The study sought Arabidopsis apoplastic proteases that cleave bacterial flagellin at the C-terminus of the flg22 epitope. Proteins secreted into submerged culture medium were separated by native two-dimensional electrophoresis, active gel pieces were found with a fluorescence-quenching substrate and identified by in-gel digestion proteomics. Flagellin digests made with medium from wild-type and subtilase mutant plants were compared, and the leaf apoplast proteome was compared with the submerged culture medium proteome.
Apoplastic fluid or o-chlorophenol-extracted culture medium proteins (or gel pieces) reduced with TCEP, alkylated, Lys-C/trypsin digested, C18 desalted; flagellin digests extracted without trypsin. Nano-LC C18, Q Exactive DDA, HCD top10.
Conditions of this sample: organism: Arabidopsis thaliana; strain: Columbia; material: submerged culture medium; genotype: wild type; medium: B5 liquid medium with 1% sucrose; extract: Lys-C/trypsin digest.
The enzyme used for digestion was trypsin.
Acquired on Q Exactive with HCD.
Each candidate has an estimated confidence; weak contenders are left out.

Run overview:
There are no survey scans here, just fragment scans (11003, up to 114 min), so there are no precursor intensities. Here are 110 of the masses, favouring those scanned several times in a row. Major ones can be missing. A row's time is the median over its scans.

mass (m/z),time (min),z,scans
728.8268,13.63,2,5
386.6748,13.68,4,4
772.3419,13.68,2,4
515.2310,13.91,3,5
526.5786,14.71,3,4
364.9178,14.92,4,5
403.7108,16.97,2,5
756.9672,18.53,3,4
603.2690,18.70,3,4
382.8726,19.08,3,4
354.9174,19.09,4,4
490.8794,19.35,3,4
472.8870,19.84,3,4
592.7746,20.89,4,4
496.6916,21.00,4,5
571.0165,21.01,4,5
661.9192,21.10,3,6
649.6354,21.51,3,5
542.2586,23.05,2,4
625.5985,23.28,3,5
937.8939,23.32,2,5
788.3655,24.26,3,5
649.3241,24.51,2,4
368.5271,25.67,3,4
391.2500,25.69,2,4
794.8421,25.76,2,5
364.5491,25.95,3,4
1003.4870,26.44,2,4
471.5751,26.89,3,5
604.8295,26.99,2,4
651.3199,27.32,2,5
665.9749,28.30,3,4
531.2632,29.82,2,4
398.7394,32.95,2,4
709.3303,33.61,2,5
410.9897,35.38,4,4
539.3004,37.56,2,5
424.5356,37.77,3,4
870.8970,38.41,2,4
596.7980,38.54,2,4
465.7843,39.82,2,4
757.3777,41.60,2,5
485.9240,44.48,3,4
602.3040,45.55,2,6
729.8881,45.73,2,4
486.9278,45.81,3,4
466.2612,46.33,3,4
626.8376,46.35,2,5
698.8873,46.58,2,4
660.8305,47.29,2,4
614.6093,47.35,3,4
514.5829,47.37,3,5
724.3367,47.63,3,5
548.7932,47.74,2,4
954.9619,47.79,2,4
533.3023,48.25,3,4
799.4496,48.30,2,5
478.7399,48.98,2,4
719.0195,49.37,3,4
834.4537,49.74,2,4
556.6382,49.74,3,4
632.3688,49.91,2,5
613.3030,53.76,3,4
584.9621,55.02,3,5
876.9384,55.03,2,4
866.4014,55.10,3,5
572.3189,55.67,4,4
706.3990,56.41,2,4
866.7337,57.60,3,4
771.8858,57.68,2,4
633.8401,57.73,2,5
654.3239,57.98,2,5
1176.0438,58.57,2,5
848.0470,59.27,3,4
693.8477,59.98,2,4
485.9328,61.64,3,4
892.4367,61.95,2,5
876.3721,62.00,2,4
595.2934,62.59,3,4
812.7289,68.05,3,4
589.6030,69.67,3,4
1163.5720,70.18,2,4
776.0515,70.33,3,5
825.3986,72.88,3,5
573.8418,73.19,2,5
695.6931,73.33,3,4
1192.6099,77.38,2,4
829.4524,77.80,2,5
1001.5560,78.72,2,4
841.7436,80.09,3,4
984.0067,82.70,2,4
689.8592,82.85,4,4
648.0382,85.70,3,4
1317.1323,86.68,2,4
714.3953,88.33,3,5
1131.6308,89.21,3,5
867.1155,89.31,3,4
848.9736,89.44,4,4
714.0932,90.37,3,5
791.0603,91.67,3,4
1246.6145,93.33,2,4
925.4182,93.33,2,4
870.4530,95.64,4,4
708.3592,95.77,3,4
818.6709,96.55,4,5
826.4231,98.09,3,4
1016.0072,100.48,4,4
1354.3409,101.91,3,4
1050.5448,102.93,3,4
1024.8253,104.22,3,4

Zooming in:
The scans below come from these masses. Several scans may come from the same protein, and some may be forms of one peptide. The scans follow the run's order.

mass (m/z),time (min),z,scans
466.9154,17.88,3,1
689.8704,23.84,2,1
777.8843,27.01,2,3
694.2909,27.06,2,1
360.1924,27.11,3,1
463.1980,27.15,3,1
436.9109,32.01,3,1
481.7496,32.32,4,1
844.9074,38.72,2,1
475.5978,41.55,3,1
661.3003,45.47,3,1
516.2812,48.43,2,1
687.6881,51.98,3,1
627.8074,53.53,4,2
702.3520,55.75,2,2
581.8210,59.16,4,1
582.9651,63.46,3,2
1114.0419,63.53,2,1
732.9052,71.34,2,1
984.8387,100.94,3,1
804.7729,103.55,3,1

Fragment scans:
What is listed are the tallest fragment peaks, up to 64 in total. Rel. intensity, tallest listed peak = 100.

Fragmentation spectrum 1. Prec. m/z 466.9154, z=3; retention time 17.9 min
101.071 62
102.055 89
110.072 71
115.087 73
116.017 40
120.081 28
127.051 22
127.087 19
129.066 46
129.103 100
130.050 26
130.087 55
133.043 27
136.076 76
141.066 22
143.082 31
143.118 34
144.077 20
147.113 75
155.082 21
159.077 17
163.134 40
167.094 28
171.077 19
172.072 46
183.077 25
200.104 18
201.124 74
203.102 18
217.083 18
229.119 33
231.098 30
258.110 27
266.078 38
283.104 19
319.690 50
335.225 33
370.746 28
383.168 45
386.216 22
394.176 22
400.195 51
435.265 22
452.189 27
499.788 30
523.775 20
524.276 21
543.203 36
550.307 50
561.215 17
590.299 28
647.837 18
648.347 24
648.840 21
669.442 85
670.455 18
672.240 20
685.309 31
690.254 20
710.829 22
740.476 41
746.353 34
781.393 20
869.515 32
Peptide candidates:
  NGQTEEAPLRGVK: 99%
Ion assignments: immonium Q (101.071) | immonium E (102.055) | y1-H2O+ (129.103) | y1-NH3+ (130.087) | a2+ (144.077) | y1+ (147.113) | b2+ (172.072) | b3-NH3+ (283.104) | y6++ (335.225) | y7++ (370.746) | b4-H2O+ (383.168) | y8++ (435.265) | y9++ (499.788) | y10++ (550.307) | y6+ (669.442) | y7+ (740.476) | y8+ (869.515)

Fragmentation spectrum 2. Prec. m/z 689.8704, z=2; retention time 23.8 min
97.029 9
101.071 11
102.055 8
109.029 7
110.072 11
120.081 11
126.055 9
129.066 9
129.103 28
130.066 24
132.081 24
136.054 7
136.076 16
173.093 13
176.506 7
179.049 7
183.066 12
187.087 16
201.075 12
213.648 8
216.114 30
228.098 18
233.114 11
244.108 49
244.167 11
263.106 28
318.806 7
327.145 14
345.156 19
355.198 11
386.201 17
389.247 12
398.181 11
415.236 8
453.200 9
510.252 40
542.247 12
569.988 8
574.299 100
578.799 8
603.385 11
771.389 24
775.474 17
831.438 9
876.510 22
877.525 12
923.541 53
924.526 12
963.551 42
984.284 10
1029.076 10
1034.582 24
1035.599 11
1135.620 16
Peptide candidates:
  GWTASTTATIGGKK: 99%
Ion assignments: y1-H2O+ (129.103) | a2+ (216.114) | b2+ (244.108) | b3-H2O+ (327.145) | b3+ (345.156) | y4+ (389.247) | b4-H2O+ (398.181) | y6+ (603.385) | y8+ (775.474) | y9+ (876.510) | y10+ (963.551) | y11+ (1034.582) | y12+ (1135.620)

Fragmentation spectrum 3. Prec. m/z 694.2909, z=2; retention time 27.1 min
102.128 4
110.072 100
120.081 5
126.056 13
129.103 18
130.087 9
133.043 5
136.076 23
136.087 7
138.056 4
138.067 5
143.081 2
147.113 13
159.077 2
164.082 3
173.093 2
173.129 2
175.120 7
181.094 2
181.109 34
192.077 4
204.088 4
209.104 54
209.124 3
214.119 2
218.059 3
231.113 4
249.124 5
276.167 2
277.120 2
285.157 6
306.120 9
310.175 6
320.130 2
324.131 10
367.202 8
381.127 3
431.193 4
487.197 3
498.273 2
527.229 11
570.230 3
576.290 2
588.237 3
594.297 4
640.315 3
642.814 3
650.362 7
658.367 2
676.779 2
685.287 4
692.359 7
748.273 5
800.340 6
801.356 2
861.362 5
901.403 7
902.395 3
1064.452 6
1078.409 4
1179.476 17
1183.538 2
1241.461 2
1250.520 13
Peptide candidates:
  HADYTC[Carbamidomethyl]LC[Carbamidomethyl]GYK: 99%
Ion assignments: immonium H (110.072) | y1-H2O+ (129.103) | y1-NH3+ (130.087) | immonium C(cam) (133.043) | immonium Y (136.076) | y1+ (147.113) | a2+ (181.109) | b2+ (209.104) | int(C[Carbamidomethyl]G) (218.059) | b3-H2O+ (306.120) | y2+ (310.175) | b3+ (324.131) | y3+ (367.202) | b4+ (487.197) | y4+ (527.229) | b5-H2O+ (570.230) | b5+ (588.237) | y5+ (640.315) | prec-H2O++ (685.287) | b6+ (748.273) | y6+ (800.340) | b7+ (861.362) | y7+ (901.403) | y8+ (1064.452) | b9+ (1078.409) | y9+ (1179.476) | b10+ (1241.461) | y10+ (1250.520)

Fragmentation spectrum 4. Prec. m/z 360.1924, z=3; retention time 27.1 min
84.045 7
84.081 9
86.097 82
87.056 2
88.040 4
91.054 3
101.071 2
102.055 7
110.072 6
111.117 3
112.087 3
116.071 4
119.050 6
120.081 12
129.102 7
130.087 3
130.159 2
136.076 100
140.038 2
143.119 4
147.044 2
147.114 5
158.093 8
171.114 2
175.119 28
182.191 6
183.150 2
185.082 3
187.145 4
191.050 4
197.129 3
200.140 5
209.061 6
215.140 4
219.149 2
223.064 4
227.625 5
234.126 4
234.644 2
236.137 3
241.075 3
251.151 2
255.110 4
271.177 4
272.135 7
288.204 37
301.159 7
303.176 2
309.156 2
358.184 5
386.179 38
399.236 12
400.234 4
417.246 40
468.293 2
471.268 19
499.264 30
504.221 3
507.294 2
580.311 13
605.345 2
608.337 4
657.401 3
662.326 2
Peptide candidates:
  DRNLYELR: 99%
Ion assignments: immonium E-H2O (84.045) | immonium L/I (86.097) | immonium N (87.056) | a1+ (88.040) | immonium E (102.055) | immonium R-NH3 (112.087) | immonium Y (136.076) | y1-NH3+ (158.093) | y1+ (175.119) | b3-NH3++ (185.082) | b2-NH3+ (255.110) | y2-NH3+ (271.177) | b2+ (272.135) | y2+ (288.204) | a3+ (358.184) | b3+ (386.179) | y3-H2O+ (399.236) | y3+ (417.246) | a4+ (471.268) | b4+ (499.264) | y4+ (580.311) | b5+ (662.326)

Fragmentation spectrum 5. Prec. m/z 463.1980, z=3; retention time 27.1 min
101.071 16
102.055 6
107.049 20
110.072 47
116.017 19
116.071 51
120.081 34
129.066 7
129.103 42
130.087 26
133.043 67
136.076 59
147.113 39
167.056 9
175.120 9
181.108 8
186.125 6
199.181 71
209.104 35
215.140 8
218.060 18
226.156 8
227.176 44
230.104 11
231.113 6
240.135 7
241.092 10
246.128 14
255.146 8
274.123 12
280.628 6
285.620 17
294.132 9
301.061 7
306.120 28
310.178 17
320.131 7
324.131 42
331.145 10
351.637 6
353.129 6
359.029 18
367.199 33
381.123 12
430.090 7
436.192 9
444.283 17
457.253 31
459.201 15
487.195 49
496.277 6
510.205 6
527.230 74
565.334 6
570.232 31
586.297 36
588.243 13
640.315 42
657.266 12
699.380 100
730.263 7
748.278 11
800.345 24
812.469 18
The same neutral mass as scan 3, at another charge and at about the same time. Recurring here: scan 3's b5+, b6+, y1+, y2+, y3+, y4+, y5+ and y6+.
Peptide candidates:
  HADYTC[Carbamidomethyl]LC[Carbamidomethyl]GYK: 99%
Ion assignments: immonium H (110.072) | y1-H2O+ (129.103) | y1-NH3+ (130.087) | immonium C(cam) (133.043) | immonium Y (136.076) | y1+ (147.113) | a2+ (181.108) | b2+ (209.104) | int(C[Carbamidomethyl]G) (218.060) | int(C[Carbamidomethyl]L-CO) (246.128) | int(C[Carbamidomethyl]L) (274.123) | b5-H2O++ (285.620) | b3-H2O+ (306.120) | y2+ (310.178) | b3+ (324.131) | int(LC[Carbamidomethyl]G) (331.145) | y3+ (367.199) | int(C[Carbamidomethyl]GY) (381.123) | a4+ (459.201) | b4+ (487.195) | y4-NH3+ (510.205) | y4+ (527.230) | b5-H2O+ (570.232) | b5+ (588.243) | y5+ (640.315) | b6-H2O+ (730.263) | b6+ (748.278) | y6+ (800.345)

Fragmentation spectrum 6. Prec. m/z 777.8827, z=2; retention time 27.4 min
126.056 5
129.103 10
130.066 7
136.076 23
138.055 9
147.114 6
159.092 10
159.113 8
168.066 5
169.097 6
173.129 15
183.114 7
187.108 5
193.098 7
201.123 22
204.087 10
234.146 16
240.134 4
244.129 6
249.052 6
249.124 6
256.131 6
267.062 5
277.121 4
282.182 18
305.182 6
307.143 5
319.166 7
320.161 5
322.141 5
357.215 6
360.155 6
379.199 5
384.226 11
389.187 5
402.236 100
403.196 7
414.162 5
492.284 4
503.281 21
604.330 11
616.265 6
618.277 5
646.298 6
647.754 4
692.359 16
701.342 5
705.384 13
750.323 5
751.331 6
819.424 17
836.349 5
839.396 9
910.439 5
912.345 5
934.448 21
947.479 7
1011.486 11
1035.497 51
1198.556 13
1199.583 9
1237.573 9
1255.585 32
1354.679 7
Peptide candidates:
  LSVGYTDNTTTPASK: 99%
Ion assignments: y1-H2O+ (129.103) | immonium Y (136.076) | y1+ (147.114) | int(SV-CO) (159.113) | int(PA) (169.097) | a2+ (173.129) | b2-H2O+ (183.114) | int(SV) (187.108) | b2+ (201.123) | y2+ (234.146) | int(SVG) (244.129) | int(PAS) (256.131) | b3-H2O+ (282.182) | y3+ (305.182) | int(VGY) (320.161) | int(GYT) (322.141) | b4+ (357.215) | y4-H2O+ (384.226) | y4+ (402.236) | y5+ (503.281) | y6+ (604.330) | y7+ (705.384) | y8+ (819.424) | y9+ (934.448) | y10+ (1035.497) | y11+ (1198.556) | y12-H2O+ (1237.573) | y12+ (1255.585)

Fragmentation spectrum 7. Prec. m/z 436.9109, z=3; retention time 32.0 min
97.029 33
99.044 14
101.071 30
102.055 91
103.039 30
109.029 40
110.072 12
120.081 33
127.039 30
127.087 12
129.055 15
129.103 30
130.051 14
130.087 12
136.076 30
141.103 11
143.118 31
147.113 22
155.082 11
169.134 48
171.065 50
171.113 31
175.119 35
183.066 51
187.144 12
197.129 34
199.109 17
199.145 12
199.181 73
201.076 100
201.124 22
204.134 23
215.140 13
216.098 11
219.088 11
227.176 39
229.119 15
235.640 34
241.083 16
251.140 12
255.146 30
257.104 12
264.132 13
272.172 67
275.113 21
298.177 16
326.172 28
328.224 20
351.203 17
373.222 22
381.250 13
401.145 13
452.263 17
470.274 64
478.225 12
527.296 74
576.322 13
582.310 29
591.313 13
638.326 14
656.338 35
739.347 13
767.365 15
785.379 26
Peptide candidates:
  LLTPVEEGPTPR: 99%
Ion assignments: immonium E (102.055) | y1+ (175.119) | a2+ (199.181) | b2+ (227.176) | y4++ (235.640) | y2-NH3+ (255.146) | y2+ (272.172) | int(TPV) (298.177) | int(PVE) (326.172) | b3+ (328.224) | y3+ (373.222) | y4-H2O+ (452.263) | y4+ (470.274) | y5+ (527.296) | y6-H2O+ (638.326) | y6+ (656.338) | y7-H2O+ (767.365) | y7+ (785.379)

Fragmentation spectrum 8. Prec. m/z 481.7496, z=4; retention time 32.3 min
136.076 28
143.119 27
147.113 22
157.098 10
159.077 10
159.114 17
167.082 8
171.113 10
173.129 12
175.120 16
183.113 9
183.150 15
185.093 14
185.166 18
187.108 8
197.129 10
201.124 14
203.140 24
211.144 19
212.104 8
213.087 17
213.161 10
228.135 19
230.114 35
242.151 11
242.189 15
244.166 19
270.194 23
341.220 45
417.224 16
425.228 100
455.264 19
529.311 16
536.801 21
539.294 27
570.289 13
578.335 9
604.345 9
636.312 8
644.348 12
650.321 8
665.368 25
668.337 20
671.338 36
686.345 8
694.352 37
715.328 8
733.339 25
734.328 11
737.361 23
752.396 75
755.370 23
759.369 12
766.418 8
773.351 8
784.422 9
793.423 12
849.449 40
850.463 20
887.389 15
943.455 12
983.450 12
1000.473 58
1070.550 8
Peptide candidates:
  RLPN[Deamidated]GESVGTGALTDNPPK: 95%
Ion assignments: y1+ (147.113) | y3++ (171.113) | b3-H2O++ (175.120) | int(TGA-H2O) (212.104) | y4++ (228.135) | int(TGA) (230.114) | int(GAL) (242.151) | y2+ (244.166) | b2+ (270.194) | y3+ (341.220) | y4+ (455.264) | b5+ (539.294) | y5+ (570.289) | b6+ (668.337) | y6+ (671.338) | b7-H2O+ (737.361) | b7+ (755.370) | y7-H2O+ (766.418) | y7+ (784.422) | y11+ (1070.550)

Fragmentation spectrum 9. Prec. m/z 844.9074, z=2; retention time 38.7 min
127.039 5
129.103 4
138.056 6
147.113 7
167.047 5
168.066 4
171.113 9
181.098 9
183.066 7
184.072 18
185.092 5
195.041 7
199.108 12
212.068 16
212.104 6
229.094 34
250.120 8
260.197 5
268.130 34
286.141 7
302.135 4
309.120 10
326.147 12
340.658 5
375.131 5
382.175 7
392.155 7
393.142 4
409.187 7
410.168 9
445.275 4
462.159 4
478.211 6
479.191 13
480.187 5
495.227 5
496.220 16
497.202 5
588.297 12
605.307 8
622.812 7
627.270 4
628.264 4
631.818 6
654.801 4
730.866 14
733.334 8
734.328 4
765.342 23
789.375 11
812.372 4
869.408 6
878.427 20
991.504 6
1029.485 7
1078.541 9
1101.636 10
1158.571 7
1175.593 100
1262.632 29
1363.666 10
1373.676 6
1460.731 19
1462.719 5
Peptide candidates:
  NNPTSPSLLC[Carbamidomethyl]C[Carbamidomethyl]NALK: 99%
Ion assignments: y1-H2O+ (129.103) | y1+ (147.113) | int(PT-CO) (171.113) | int(PT-H2O) (181.098) | int(SP) (185.092) | int(PT) (199.108) | b2-NH3+ (212.068) | int(NP) (212.104) | b2+ (229.094) | y2+ (260.197) | int(PTS-H2O) (268.130) | int(PTS) (286.141) | b3-NH3+ (309.120) | b3+ (326.147) | b4-H2O+ (409.187) | b4-NH3+ (410.168) | y4+ (445.275) | b5-H2O+ (496.220) | b5-NH3+ (497.202) | y10++ (588.297) | y5+ (605.307) | y11-H2O++ (622.812) | y11++ (631.818) | y13++ (730.866) | y6+ (765.342) | y7+ (878.427) | y8+ (991.504) | y9+ (1078.541) | y10-NH3+ (1158.571) | y10+ (1175.593) | y11+ (1262.632) | y12+ (1363.666) | y13+ (1460.731)

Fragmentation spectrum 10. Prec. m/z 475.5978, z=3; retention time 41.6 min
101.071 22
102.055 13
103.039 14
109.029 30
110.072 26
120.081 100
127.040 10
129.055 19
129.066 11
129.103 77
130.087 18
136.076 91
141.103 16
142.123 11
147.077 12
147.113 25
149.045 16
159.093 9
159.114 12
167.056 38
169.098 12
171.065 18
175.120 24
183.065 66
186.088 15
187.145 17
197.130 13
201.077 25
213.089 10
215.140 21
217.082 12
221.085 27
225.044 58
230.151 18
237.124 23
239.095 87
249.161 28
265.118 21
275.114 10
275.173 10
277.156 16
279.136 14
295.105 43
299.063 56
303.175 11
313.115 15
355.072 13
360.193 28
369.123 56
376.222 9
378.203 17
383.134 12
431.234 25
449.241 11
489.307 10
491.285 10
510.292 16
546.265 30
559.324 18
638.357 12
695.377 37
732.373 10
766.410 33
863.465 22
Peptide candidates:
  ITYIAPAGQYSLK: 99%
Ion assignments: immonium Q (101.071) | y1-H2O+ (129.103) | y1-NH3+ (130.087) | immonium Y (136.076) | y1+ (147.113) | a2+ (187.145) | b2-H2O+ (197.130) | b2+ (215.140) | b3-H2O+ (360.193) | b3+ (378.203) | int(TYIA) (449.241) | b4+ (491.285) | y4+ (510.292) | y5+ (638.357) | y6+ (695.377) | y7+ (766.410) | y8+ (863.465)

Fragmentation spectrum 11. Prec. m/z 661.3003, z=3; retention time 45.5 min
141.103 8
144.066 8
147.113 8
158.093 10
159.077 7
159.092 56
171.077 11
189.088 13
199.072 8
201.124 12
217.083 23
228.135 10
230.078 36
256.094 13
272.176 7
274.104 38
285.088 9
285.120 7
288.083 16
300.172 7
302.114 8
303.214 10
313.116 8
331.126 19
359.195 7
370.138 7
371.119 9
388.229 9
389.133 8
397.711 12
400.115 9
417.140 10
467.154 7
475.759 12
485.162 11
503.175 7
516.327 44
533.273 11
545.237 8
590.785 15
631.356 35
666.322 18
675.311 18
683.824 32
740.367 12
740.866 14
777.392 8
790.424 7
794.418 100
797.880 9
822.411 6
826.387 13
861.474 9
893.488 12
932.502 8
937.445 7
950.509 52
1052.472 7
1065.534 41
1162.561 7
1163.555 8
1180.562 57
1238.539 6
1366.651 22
Peptide candidates:
  GGDTGDIWDDGVYDNVRK: 99%
Ion assignments: y1+ (147.113) | int(TG) (159.077) | immonium W (159.092) | int(DT-CO) (189.088) | int(DT-H2O) (199.072) | int(DT) (217.083) | b3+ (230.078) | int(GDT-H2O) (256.094) | int(IW-CO) (272.176) | int(GDT) (274.104) | int(DDG) (288.083) | int(IW) (300.172) | int(WD) (302.114) | y2+ (303.214) | b4-H2O+ (313.116) | b4+ (331.126) | b5-H2O+ (370.138) | int(DTGD) (389.133) | y6++ (397.711) | int(WDD) (417.140) | y8++ (475.759) | b6-H2O+ (485.162) | b6+ (503.175) | y4+ (516.327) | y9++ (533.273) | y10++ (590.785) | y5+ (631.356) | y11-NH3++ (675.311) | y11++ (683.824) | y12++ (740.367) | y12++ iso1 (740.866) | y6-NH3+ (777.392) | y6+ (794.418) | y13++ (797.880) | y14++ (826.387) | y7+ (893.488) | y8-H2O+ (932.502) | y8+ (950.509) | y9+ (1065.534) | y10-H2O+ (1162.561) | y10-H2O+ iso1 (1163.555) | y10+ (1180.562) | y11+ (1366.651)

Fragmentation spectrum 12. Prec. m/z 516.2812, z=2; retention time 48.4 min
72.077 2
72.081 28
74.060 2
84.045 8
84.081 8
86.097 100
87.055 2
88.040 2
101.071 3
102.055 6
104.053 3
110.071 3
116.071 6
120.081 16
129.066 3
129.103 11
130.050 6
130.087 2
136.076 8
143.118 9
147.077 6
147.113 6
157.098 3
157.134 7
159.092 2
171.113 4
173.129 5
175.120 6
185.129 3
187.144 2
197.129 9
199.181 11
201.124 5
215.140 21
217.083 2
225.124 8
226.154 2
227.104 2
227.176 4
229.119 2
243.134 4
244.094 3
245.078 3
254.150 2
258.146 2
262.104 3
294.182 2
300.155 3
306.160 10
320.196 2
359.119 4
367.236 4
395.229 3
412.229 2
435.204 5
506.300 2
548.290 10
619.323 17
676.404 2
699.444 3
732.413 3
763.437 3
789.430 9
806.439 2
Peptide candidates:
  ELGLALEMR: 99%
Ion assignments: immonium E-H2O (84.045) | immonium L/I (86.097) | a1+ (102.055) | immonium M (104.053) | int(LG-CO) (143.118) | int(LA-CO) (157.134) | int(LG) (171.113) | y1+ (175.120) | int(LA) (185.129) | a2+ (215.140) | b2-H2O+ (225.124) | b2+ (243.134) | b3+ (300.155) | y2+ (306.160) | b4-H2O+ (395.229) | y3+ (435.204) | y4+ (548.290) | y5+ (619.323) | y6+ (732.413) | y7+ (789.430)

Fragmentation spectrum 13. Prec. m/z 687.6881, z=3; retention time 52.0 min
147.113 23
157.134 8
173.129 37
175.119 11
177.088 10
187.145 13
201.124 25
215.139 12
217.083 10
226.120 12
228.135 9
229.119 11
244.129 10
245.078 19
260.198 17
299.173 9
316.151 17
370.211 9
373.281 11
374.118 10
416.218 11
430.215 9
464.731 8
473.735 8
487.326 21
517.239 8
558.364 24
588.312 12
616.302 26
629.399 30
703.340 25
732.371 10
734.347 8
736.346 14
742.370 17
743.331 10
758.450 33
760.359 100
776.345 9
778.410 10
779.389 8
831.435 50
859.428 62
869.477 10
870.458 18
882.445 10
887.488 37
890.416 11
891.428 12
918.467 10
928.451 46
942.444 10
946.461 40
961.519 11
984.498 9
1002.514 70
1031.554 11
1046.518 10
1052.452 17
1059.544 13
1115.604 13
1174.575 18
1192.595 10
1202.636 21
Peptide candidates:
  SARDSVSGVSLDEEAANLIK: 99%
Ion assignments: y1+ (147.113) | int(SL-CO) (173.129) | y3++ (187.145) | int(SL) (201.124) | int(DE-CO) (217.083) | int(VSG-H2O) (226.120) | int(NL) (228.135) | int(LD) (229.119) | int(VSG) (244.129) | int(DE) (245.078) | y2+ (260.198) | int(ANL) (299.173) | int(SLD) (316.151) | int(AANL) (370.211) | y3+ (373.281) | int(DEE) (374.118) | b9++ (430.215) | b10-H2O++ (464.731) | b10++ (473.735) | y4+ (487.326) | b5+ (517.239) | y5+ (558.364) | a6+ (588.312) | b6+ (616.302) | y6+ (629.399) | b7+ (703.340) | a8+ (732.371) | b8-NH3+ (743.331) | y7+ (758.450) | b8+ (760.359) | a9+ (831.435) | b9+ (859.428) | y8-H2O+ (869.477) | y8-NH3+ (870.458) | y8+ (887.488) | a10+ (918.467) | b10-H2O+ (928.451) | b10+ (946.461) | y9-H2O+ (984.498) | y9+ (1002.514) | a11+ (1031.554) | b11+ (1059.544) | y10+ (1115.604) | b12+ (1174.575) | y11+ (1202.636)

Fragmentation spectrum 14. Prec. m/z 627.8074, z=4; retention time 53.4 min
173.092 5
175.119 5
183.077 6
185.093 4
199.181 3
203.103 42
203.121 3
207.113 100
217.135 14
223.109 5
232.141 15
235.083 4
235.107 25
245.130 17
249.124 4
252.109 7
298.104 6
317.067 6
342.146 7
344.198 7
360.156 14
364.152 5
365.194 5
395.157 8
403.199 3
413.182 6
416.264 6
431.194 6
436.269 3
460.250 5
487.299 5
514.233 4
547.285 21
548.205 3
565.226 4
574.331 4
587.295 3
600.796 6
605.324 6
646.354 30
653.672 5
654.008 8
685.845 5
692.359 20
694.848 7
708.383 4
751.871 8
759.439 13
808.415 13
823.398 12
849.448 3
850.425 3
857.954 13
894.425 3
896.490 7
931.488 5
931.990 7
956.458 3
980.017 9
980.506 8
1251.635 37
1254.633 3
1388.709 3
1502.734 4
Peptide candidates:
  SFEADPFVINHPEEHLVSVEGR: 99%
Ion assignments: y1+ (175.119) | a2+ (207.113) | int(PF-CO) (217.135) | y2+ (232.141) | b2+ (235.107) | int(PF) (245.130) | int(NH) (252.109) | int(PFV) (344.198) | int(DPF) (360.156) | b3+ (364.152) | int(INH) (365.194) | int(ADPF) (431.194) | y4+ (460.250) | y5+ (547.285) | y6+ (646.354) | y17+++ (653.672) | y17+++ iso1 (654.008) | y12-H2O++ (685.845) | y12++ (694.848) | int(PFVINH) (708.383) | y13++ (751.871) | y7+ (759.439) | y14++ (808.415) | y15-NH3++ (849.448) | y15++ (857.954) | y8+ (896.490) | y16++ (931.488) | y16++ iso1 (931.990) | y17++ (980.017) | y11+ (1251.635) | y12+ (1388.709) | y13+ (1502.734)

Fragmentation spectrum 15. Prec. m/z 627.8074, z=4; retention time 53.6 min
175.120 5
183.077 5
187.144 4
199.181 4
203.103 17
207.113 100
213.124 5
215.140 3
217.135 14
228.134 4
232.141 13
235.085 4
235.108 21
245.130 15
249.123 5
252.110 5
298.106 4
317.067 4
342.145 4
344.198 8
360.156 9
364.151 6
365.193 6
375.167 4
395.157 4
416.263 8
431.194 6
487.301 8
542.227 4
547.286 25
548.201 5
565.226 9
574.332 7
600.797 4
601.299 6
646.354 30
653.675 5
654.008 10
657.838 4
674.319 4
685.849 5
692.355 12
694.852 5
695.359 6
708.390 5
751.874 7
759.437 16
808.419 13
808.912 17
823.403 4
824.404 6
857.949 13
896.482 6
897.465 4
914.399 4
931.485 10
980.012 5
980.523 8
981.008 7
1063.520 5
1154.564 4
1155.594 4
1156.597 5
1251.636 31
Same precursor as scan 14 and at about the same time. The peaks in common include that scan's y11+, y12++, y13++, y14++, y15++, y16++, y17++ and y17+++.
Peptide candidates:
  SFEADPFVINHPEEHLVSVEGR: 99%
Ion assignments: y1+ (175.120) | a2+ (207.113) | int(PF-CO) (217.135) | int(IN) (228.134) | y2+ (232.141) | b2+ (235.108) | int(PF) (245.130) | int(NH) (252.110) | int(PFV) (344.198) | int(DPF) (360.156) | b3+ (364.151) | int(INH) (365.193) | int(ADPF) (431.194) | y5+ (547.286) | y6+ (646.354) | y17+++ (653.675) | y17+++ iso1 (654.008) | y12-H2O++ (685.849) | y12++ (694.852) | y12++ iso1 (695.359) | int(PFVINH) (708.390) | y13++ (751.874) | y7+ (759.437) | y14++ (808.419) | y15++ (857.949) | y16++ (931.485) | y17++ (980.012) | y11+ (1251.636)

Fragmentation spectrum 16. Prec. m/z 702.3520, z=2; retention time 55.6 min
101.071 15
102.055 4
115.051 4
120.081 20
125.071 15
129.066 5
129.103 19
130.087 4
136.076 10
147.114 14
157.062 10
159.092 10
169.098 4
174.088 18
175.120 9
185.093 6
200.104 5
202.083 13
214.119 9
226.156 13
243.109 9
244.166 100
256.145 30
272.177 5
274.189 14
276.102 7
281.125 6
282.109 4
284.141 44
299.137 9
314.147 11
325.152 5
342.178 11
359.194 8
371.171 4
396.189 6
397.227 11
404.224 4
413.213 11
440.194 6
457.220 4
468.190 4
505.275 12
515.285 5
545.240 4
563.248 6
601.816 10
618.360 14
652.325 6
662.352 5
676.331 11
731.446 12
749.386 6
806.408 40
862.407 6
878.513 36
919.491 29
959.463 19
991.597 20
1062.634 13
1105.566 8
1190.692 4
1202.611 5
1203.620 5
Peptide candidates:
  NSPWLGSFGVDPK: 99%
Ion assignments: immonium F (120.081) | y1-H2O+ (129.103) | y1-NH3+ (130.087) | y1+ (147.114) | immonium W (159.092) | a2+ (174.088) | int(SP) (185.093) | b2+ (202.083) | y2-H2O+ (226.156) | y2+ (244.166) | int(PW-CO) (256.145) | b3-H2O+ (281.125) | b3-NH3+ (282.109) | int(PW) (284.141) | b3+ (299.137) | y3+ (359.194) | int(SPW) (371.171) | int(PWL) (397.227) | b4-NH3+ (468.190) | y5+ (515.285) | y11++ (601.816) | y6+ (662.352) | y7+ (749.386) | y8+ (806.408) | y9+ (919.491) | y10+ (1105.566)
Likely also present: VNQAIFLLTTGAR (2+), giving y1+ (175.120) | b2+ (214.119) | b3+ (342.178) | y4+ (404.224) | b4+ (413.213) | y5+ (505.275) | y6+ (618.360) | y7+ (731.446) | y8+ (878.513) | y9+ (991.597) | y10+ (1062.634) | y11+ (1190.692)

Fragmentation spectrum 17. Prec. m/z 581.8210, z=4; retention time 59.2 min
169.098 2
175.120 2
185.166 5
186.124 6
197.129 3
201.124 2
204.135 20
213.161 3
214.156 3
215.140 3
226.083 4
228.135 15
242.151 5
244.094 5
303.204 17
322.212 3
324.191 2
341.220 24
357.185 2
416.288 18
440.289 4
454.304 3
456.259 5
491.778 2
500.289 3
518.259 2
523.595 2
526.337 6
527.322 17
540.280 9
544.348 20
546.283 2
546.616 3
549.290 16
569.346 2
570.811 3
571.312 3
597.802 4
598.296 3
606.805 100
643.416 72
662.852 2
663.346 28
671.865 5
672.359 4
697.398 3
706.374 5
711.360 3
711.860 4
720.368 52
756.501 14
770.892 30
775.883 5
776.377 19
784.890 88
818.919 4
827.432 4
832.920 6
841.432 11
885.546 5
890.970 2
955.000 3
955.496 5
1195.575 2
Peptide candidates:
  AREVLQREDDLNEIVQLVGK: 99%
Ion assignments: int(VL-CO) (185.166) | y2-H2O+ (186.124) | y2+ (204.135) | int(VL) (213.161) | int(LQ-CO) (214.156) | int(NE-H2O) (226.083) | int(LN) (228.135) | int(LQ) (242.151) | int(NE) (244.094) | y3+ (303.204) | y6++ (322.212) | int(VLQ) (341.220) | y4+ (416.288) | int(VQLV) (440.289) | int(IVQL) (454.304) | b4+ (456.259) | b8++ (491.778) | b13+++ (523.595) | y5-NH3+ (527.322) | b9-H2O++ (540.280) | y5+ (544.348) | b9++ (549.290) | b5+ (569.346) | b10-H2O++ (597.802) | b10-NH3++ (598.296) | b10++ (606.805) | y6+ (643.416) | b11++ (663.346) | y12++ (671.865) | b6+ (697.398) | b12-H2O++ (711.360) | b12-NH3++ (711.860) | b12++ (720.368) | y7+ (756.501) | b13-H2O++ (775.883) | b13-NH3++ (776.377) | b13++ (784.890) | b14-NH3++ (832.920) | b14++ (841.432) | y8+ (885.546) | b15++ (890.970) | b16++ (955.000) | b16++ iso1 (955.496) | b10-NH3+ (1195.575)

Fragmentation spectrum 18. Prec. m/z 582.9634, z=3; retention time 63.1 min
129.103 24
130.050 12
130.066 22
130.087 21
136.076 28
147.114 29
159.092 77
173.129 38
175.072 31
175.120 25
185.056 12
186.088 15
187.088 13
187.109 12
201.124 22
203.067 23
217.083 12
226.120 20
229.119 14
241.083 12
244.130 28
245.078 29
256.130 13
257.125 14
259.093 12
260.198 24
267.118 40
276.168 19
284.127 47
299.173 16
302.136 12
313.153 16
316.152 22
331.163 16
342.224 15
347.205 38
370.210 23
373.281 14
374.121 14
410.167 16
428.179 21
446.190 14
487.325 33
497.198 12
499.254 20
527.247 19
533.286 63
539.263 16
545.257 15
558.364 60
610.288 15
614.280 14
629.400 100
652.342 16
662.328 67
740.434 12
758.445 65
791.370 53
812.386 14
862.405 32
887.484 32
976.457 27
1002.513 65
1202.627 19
Against scan 13, this peptide measures about 314.17 Da lighter. Shared peaks include that scan's y3+, y4+, y5+, y6+, y7+, y8+, y9+ and y11+. Moved by the same mass: that scan's b5+ to 203.067 (b2+ here), b6+ to 302.136 (b3+ here), b8+ to 446.190 (b5+ here), b9+ to 545.257 (b6+ here).
Peptide candidates:
  DSVSGVSLDEEAANLIK: 99%
Ion assignments: y1-H2O+ (129.103) | y1-NH3+ (130.087) | y1+ (147.114) | int(SL-CO) (173.129) | a2+ (175.072) | b2-H2O+ (185.056) | int(AN) (186.088) | int(SV) (187.109) | int(SL) (201.124) | b2+ (203.067) | int(DE-CO) (217.083) | int(VSG-H2O) (226.120) | int(LD) (229.119) | int(EE-H2O) (241.083) | int(VSG) (244.130) | int(DE) (245.078) | int(AAN) (257.125) | int(EE) (259.093) | y2+ (260.198) | b3-H2O+ (284.127) | int(ANL) (299.173) | b3+ (302.136) | int(SLD) (316.152) | int(SVSG) (331.163) | int(AANL) (370.210) | y3+ (373.281) | int(DEE) (374.121) | b5-H2O+ (428.179) | b5+ (446.190) | y4+ (487.325) | b6-H2O+ (527.247) | b6+ (545.257) | y5+ (558.364) | b7-H2O+ (614.280) | y6+ (629.400) | y7-H2O+ (740.434) | y7+ (758.445) | y8+ (887.484) | y9+ (1002.513) | y11+ (1202.627)
Likely also present: MYSSLWNAEEWATR (3+), giving y1+ (175.120) | y2+ (276.168) | y3+ (347.205) | y4+ (533.286) | y5+ (662.328) | y6+ (791.370) | y7+ (862.405) | y8+ (976.457)

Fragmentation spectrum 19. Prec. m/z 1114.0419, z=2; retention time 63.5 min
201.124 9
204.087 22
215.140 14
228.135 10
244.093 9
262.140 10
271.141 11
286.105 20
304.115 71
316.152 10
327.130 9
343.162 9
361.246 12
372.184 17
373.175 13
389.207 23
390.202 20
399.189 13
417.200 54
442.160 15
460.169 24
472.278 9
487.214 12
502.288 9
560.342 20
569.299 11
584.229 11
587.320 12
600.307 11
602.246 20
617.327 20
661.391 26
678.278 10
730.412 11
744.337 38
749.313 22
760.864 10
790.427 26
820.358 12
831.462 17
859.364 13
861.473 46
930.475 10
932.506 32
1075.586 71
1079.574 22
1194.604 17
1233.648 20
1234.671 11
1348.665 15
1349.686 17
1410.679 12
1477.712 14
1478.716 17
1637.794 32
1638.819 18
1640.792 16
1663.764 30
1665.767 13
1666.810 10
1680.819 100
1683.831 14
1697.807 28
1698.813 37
Peptide candidates:
  TSDLIGYEDGTPFTLQVQDK: 99%
Ion assignments: y2+ (262.140) | b3-H2O+ (286.105) | b3+ (304.115) | int(SDL) (316.152) | int(VQD) (343.162) | y3-H2O+ (372.184) | y3-NH3+ (373.175) | a4+ (389.207) | y3+ (390.202) | b4-H2O+ (399.189) | b4+ (417.200) | b6-H2O+ (569.299) | int(PFTLQ) (587.320) | y5-NH3+ (600.307) | y5+ (617.327) | y6+ (730.412) | y7+ (831.462) | y9+ (1075.586) | y11+ (1233.648) | y12+ (1348.665) | y13+ (1477.712) | y13+ iso1 (1478.716) | y14+ (1640.792) | y15+ (1697.807) | y15+ iso1 (1698.813)

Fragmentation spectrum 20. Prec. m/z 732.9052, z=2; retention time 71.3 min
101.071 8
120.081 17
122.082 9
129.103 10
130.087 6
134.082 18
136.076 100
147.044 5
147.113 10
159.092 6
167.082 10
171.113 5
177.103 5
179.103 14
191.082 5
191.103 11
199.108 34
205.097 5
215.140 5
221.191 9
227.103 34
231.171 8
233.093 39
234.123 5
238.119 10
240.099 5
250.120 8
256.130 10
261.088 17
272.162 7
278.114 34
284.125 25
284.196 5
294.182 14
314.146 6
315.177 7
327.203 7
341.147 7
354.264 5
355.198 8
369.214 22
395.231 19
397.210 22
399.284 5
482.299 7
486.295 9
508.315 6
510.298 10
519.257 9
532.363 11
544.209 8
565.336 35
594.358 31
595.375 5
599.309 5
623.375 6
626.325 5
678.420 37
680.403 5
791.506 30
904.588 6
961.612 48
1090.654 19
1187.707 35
Peptide candidates:
  YNPEGLILGLTFK: 99%
Ion assignments: immonium F (120.081) | y1-H2O+ (129.103) | y1-NH3+ (130.087) | immonium Y (136.076) | y1+ (147.113) | int(GL) (171.113) | int(PE-CO) (199.108) | int(LT) (215.140) | int(PE) (227.103) | a2+ (250.120) | b2-NH3+ (261.088) | int(GLT) (272.162) | b2+ (278.114) | int(PEG) (284.125) | int(GLI) (284.196) | y2+ (294.182) | int(NPE) (341.147) | y3+ (395.231) | int(PEGL) (397.210) | y4+ (508.315) | b5-NH3+ (544.209) | y5+ (565.336) | y11++ (594.358) | int(PEGLIL) (623.375) | y6+ (678.420) | y7+ (791.506) | y8+ (904.588) | y9+ (961.612) | y10+ (1090.654) | y11+ (1187.707)

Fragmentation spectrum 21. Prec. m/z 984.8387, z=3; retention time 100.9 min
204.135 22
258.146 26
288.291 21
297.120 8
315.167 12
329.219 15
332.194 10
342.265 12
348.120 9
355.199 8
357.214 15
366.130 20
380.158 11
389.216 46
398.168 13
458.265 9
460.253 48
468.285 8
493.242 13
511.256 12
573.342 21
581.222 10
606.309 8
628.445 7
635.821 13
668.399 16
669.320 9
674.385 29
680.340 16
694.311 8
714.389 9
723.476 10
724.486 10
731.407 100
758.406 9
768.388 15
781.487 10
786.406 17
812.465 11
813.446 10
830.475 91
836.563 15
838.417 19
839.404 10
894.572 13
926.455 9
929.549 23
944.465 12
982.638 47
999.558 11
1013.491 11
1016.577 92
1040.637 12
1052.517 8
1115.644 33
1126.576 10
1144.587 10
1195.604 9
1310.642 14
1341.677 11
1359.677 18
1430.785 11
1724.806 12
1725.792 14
Peptide candidates:
  TVGVTN[Deamidated]GGVGTSLSGAYSDLVSVVGTLAGQGK: 95%
Ion assignments: y2+ (204.135) | b3+ (258.146) | y3-NH3+ (315.167) | a4+ (329.219) | y3+ (332.194) | int(YSD-H2O) (348.120) | b4+ (357.214) | int(YSD) (366.130) | y4+ (389.216) | b5+ (458.265) | y5+ (460.253) | y6+ (573.342) | b8-H2O+ (669.320) | y7+ (674.385) | y8+ (731.407) | a9+ (758.406) | b9-H2O+ (768.388) | b9+ (786.406) | y9-H2O+ (812.465) | y9-NH3+ (813.446) | y9+ (830.475) | b11-H2O+ (926.455) | y10+ (929.549) | b11+ (944.465) | y11-NH3+ (999.558) | b12-H2O+ (1013.491) | y11+ (1016.577) | y12+ (1115.644) | b13-H2O+ (1126.576) | b13+ (1144.587) | b16-H2O+ (1341.677) | b16+ (1359.677) | y15+ (1430.785) | b19+ (1724.806)

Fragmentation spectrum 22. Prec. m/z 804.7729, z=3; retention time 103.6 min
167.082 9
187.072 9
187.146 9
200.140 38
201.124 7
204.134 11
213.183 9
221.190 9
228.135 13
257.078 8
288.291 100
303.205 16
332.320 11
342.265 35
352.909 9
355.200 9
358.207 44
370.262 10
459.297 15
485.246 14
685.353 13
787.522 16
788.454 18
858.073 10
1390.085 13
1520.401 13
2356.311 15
Peptide candidates:
  NIWANDLAASLITLQSLEGVVGK: 90%
Ion assignments: a2+ (200.140) | y2+ (204.134) | b2+ (228.135) | y3+ (303.205) | y5+ (459.297) | b4+ (485.246) | y8+ (788.454)

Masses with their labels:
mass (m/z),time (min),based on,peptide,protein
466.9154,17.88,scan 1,NGQTEEAPLRGVK,NSP4
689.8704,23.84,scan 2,GWTASTTATIGGKK,NSP4
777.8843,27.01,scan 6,LSVGYTDNTTTPASK,flgK
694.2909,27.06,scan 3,HADYTC[Carbamidomethyl]LC[Carbamidomethyl]GYK,DIR1-LIKE
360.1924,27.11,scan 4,DRNLYELR,RPL22C (or a close relative)
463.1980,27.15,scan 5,HADYTC[Carbamidomethyl]LC[Carbamidomethyl]GYK,DIR1-LIKE
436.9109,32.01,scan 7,LLTPVEEGPTPR,NSP4 (or a close relative)
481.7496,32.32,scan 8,RLPN[Deamidated]GESVGTGALTDNPPK,flgK
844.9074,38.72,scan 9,NNPTSPSLLC[Carbamidomethyl]C[Carbamidomethyl]NALK,DIR1-LIKE
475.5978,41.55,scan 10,ITYIAPAGQYSLK,VHA-A
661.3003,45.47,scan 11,GGDTGDIWDDGVYDNVRK,NSP4
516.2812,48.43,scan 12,ELGLALEMR,UGT71C1 (or a close relative)
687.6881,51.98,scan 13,SARDSVSGVSLDEEAANLIK,flgK
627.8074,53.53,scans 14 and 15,SFEADPFVINHPEEHLVSVEGR,NSP4
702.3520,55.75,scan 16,NSPWLGSFGVDPK,DIR1-LIKE
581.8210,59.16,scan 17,AREVLQREDDLNEIVQLVGK,VHA-A
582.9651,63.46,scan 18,DSVSGVSLDEEAANLIK,flgK
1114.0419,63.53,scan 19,TSDLIGYEDGTPFTLQVQDK,NSP4
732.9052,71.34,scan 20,YNPEGLILGLTFK,NSP4
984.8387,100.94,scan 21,TVGVTN[Deamidated]GGVGTSLSGAYSDLVSVVGTLAGQGK,flgK
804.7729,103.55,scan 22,NIWANDLAASLITLQSLEGVVGK,MS2

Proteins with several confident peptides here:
- Scans 1, 2, 7, 11, 14, 15, 19 and 20: 7 peptides of Thiohydroximate-O-sulfate sulfur/sulfate-lyase (nitrile-forming) NSP4 (NSP4, O04316, Arabidopsis thaliana). These scans cover residues 47-59, 62-96, 101-120, 158-175, 407-418 and 580-593 of its 619 residues. 1 of the peptides could also come from a close relative.
- Scans 3, 5, 9 and 16: 3 peptides of At5g48490 (DIR1-LIKE, Q9LV65, Arabidopsis thaliana). These scans cover residues 46-84 of its 101 residues.
- Scans 6, 8, 13, 18 and 21: 5 peptides of Flagellar hook-associated protein 1 (flgK, Q884Z2, Pseudomonas syringae). These scans cover residues 379-397, 536-550, 595-626 and 641-660 of its 686 residues.
- Scans 10 and 17: 2 peptides of V-type proton ATPase catalytic subunit A (VHA-A, O23654, Arabidopsis thaliana). These scans cover residues 178-190 and 482-501 of its 623 residues.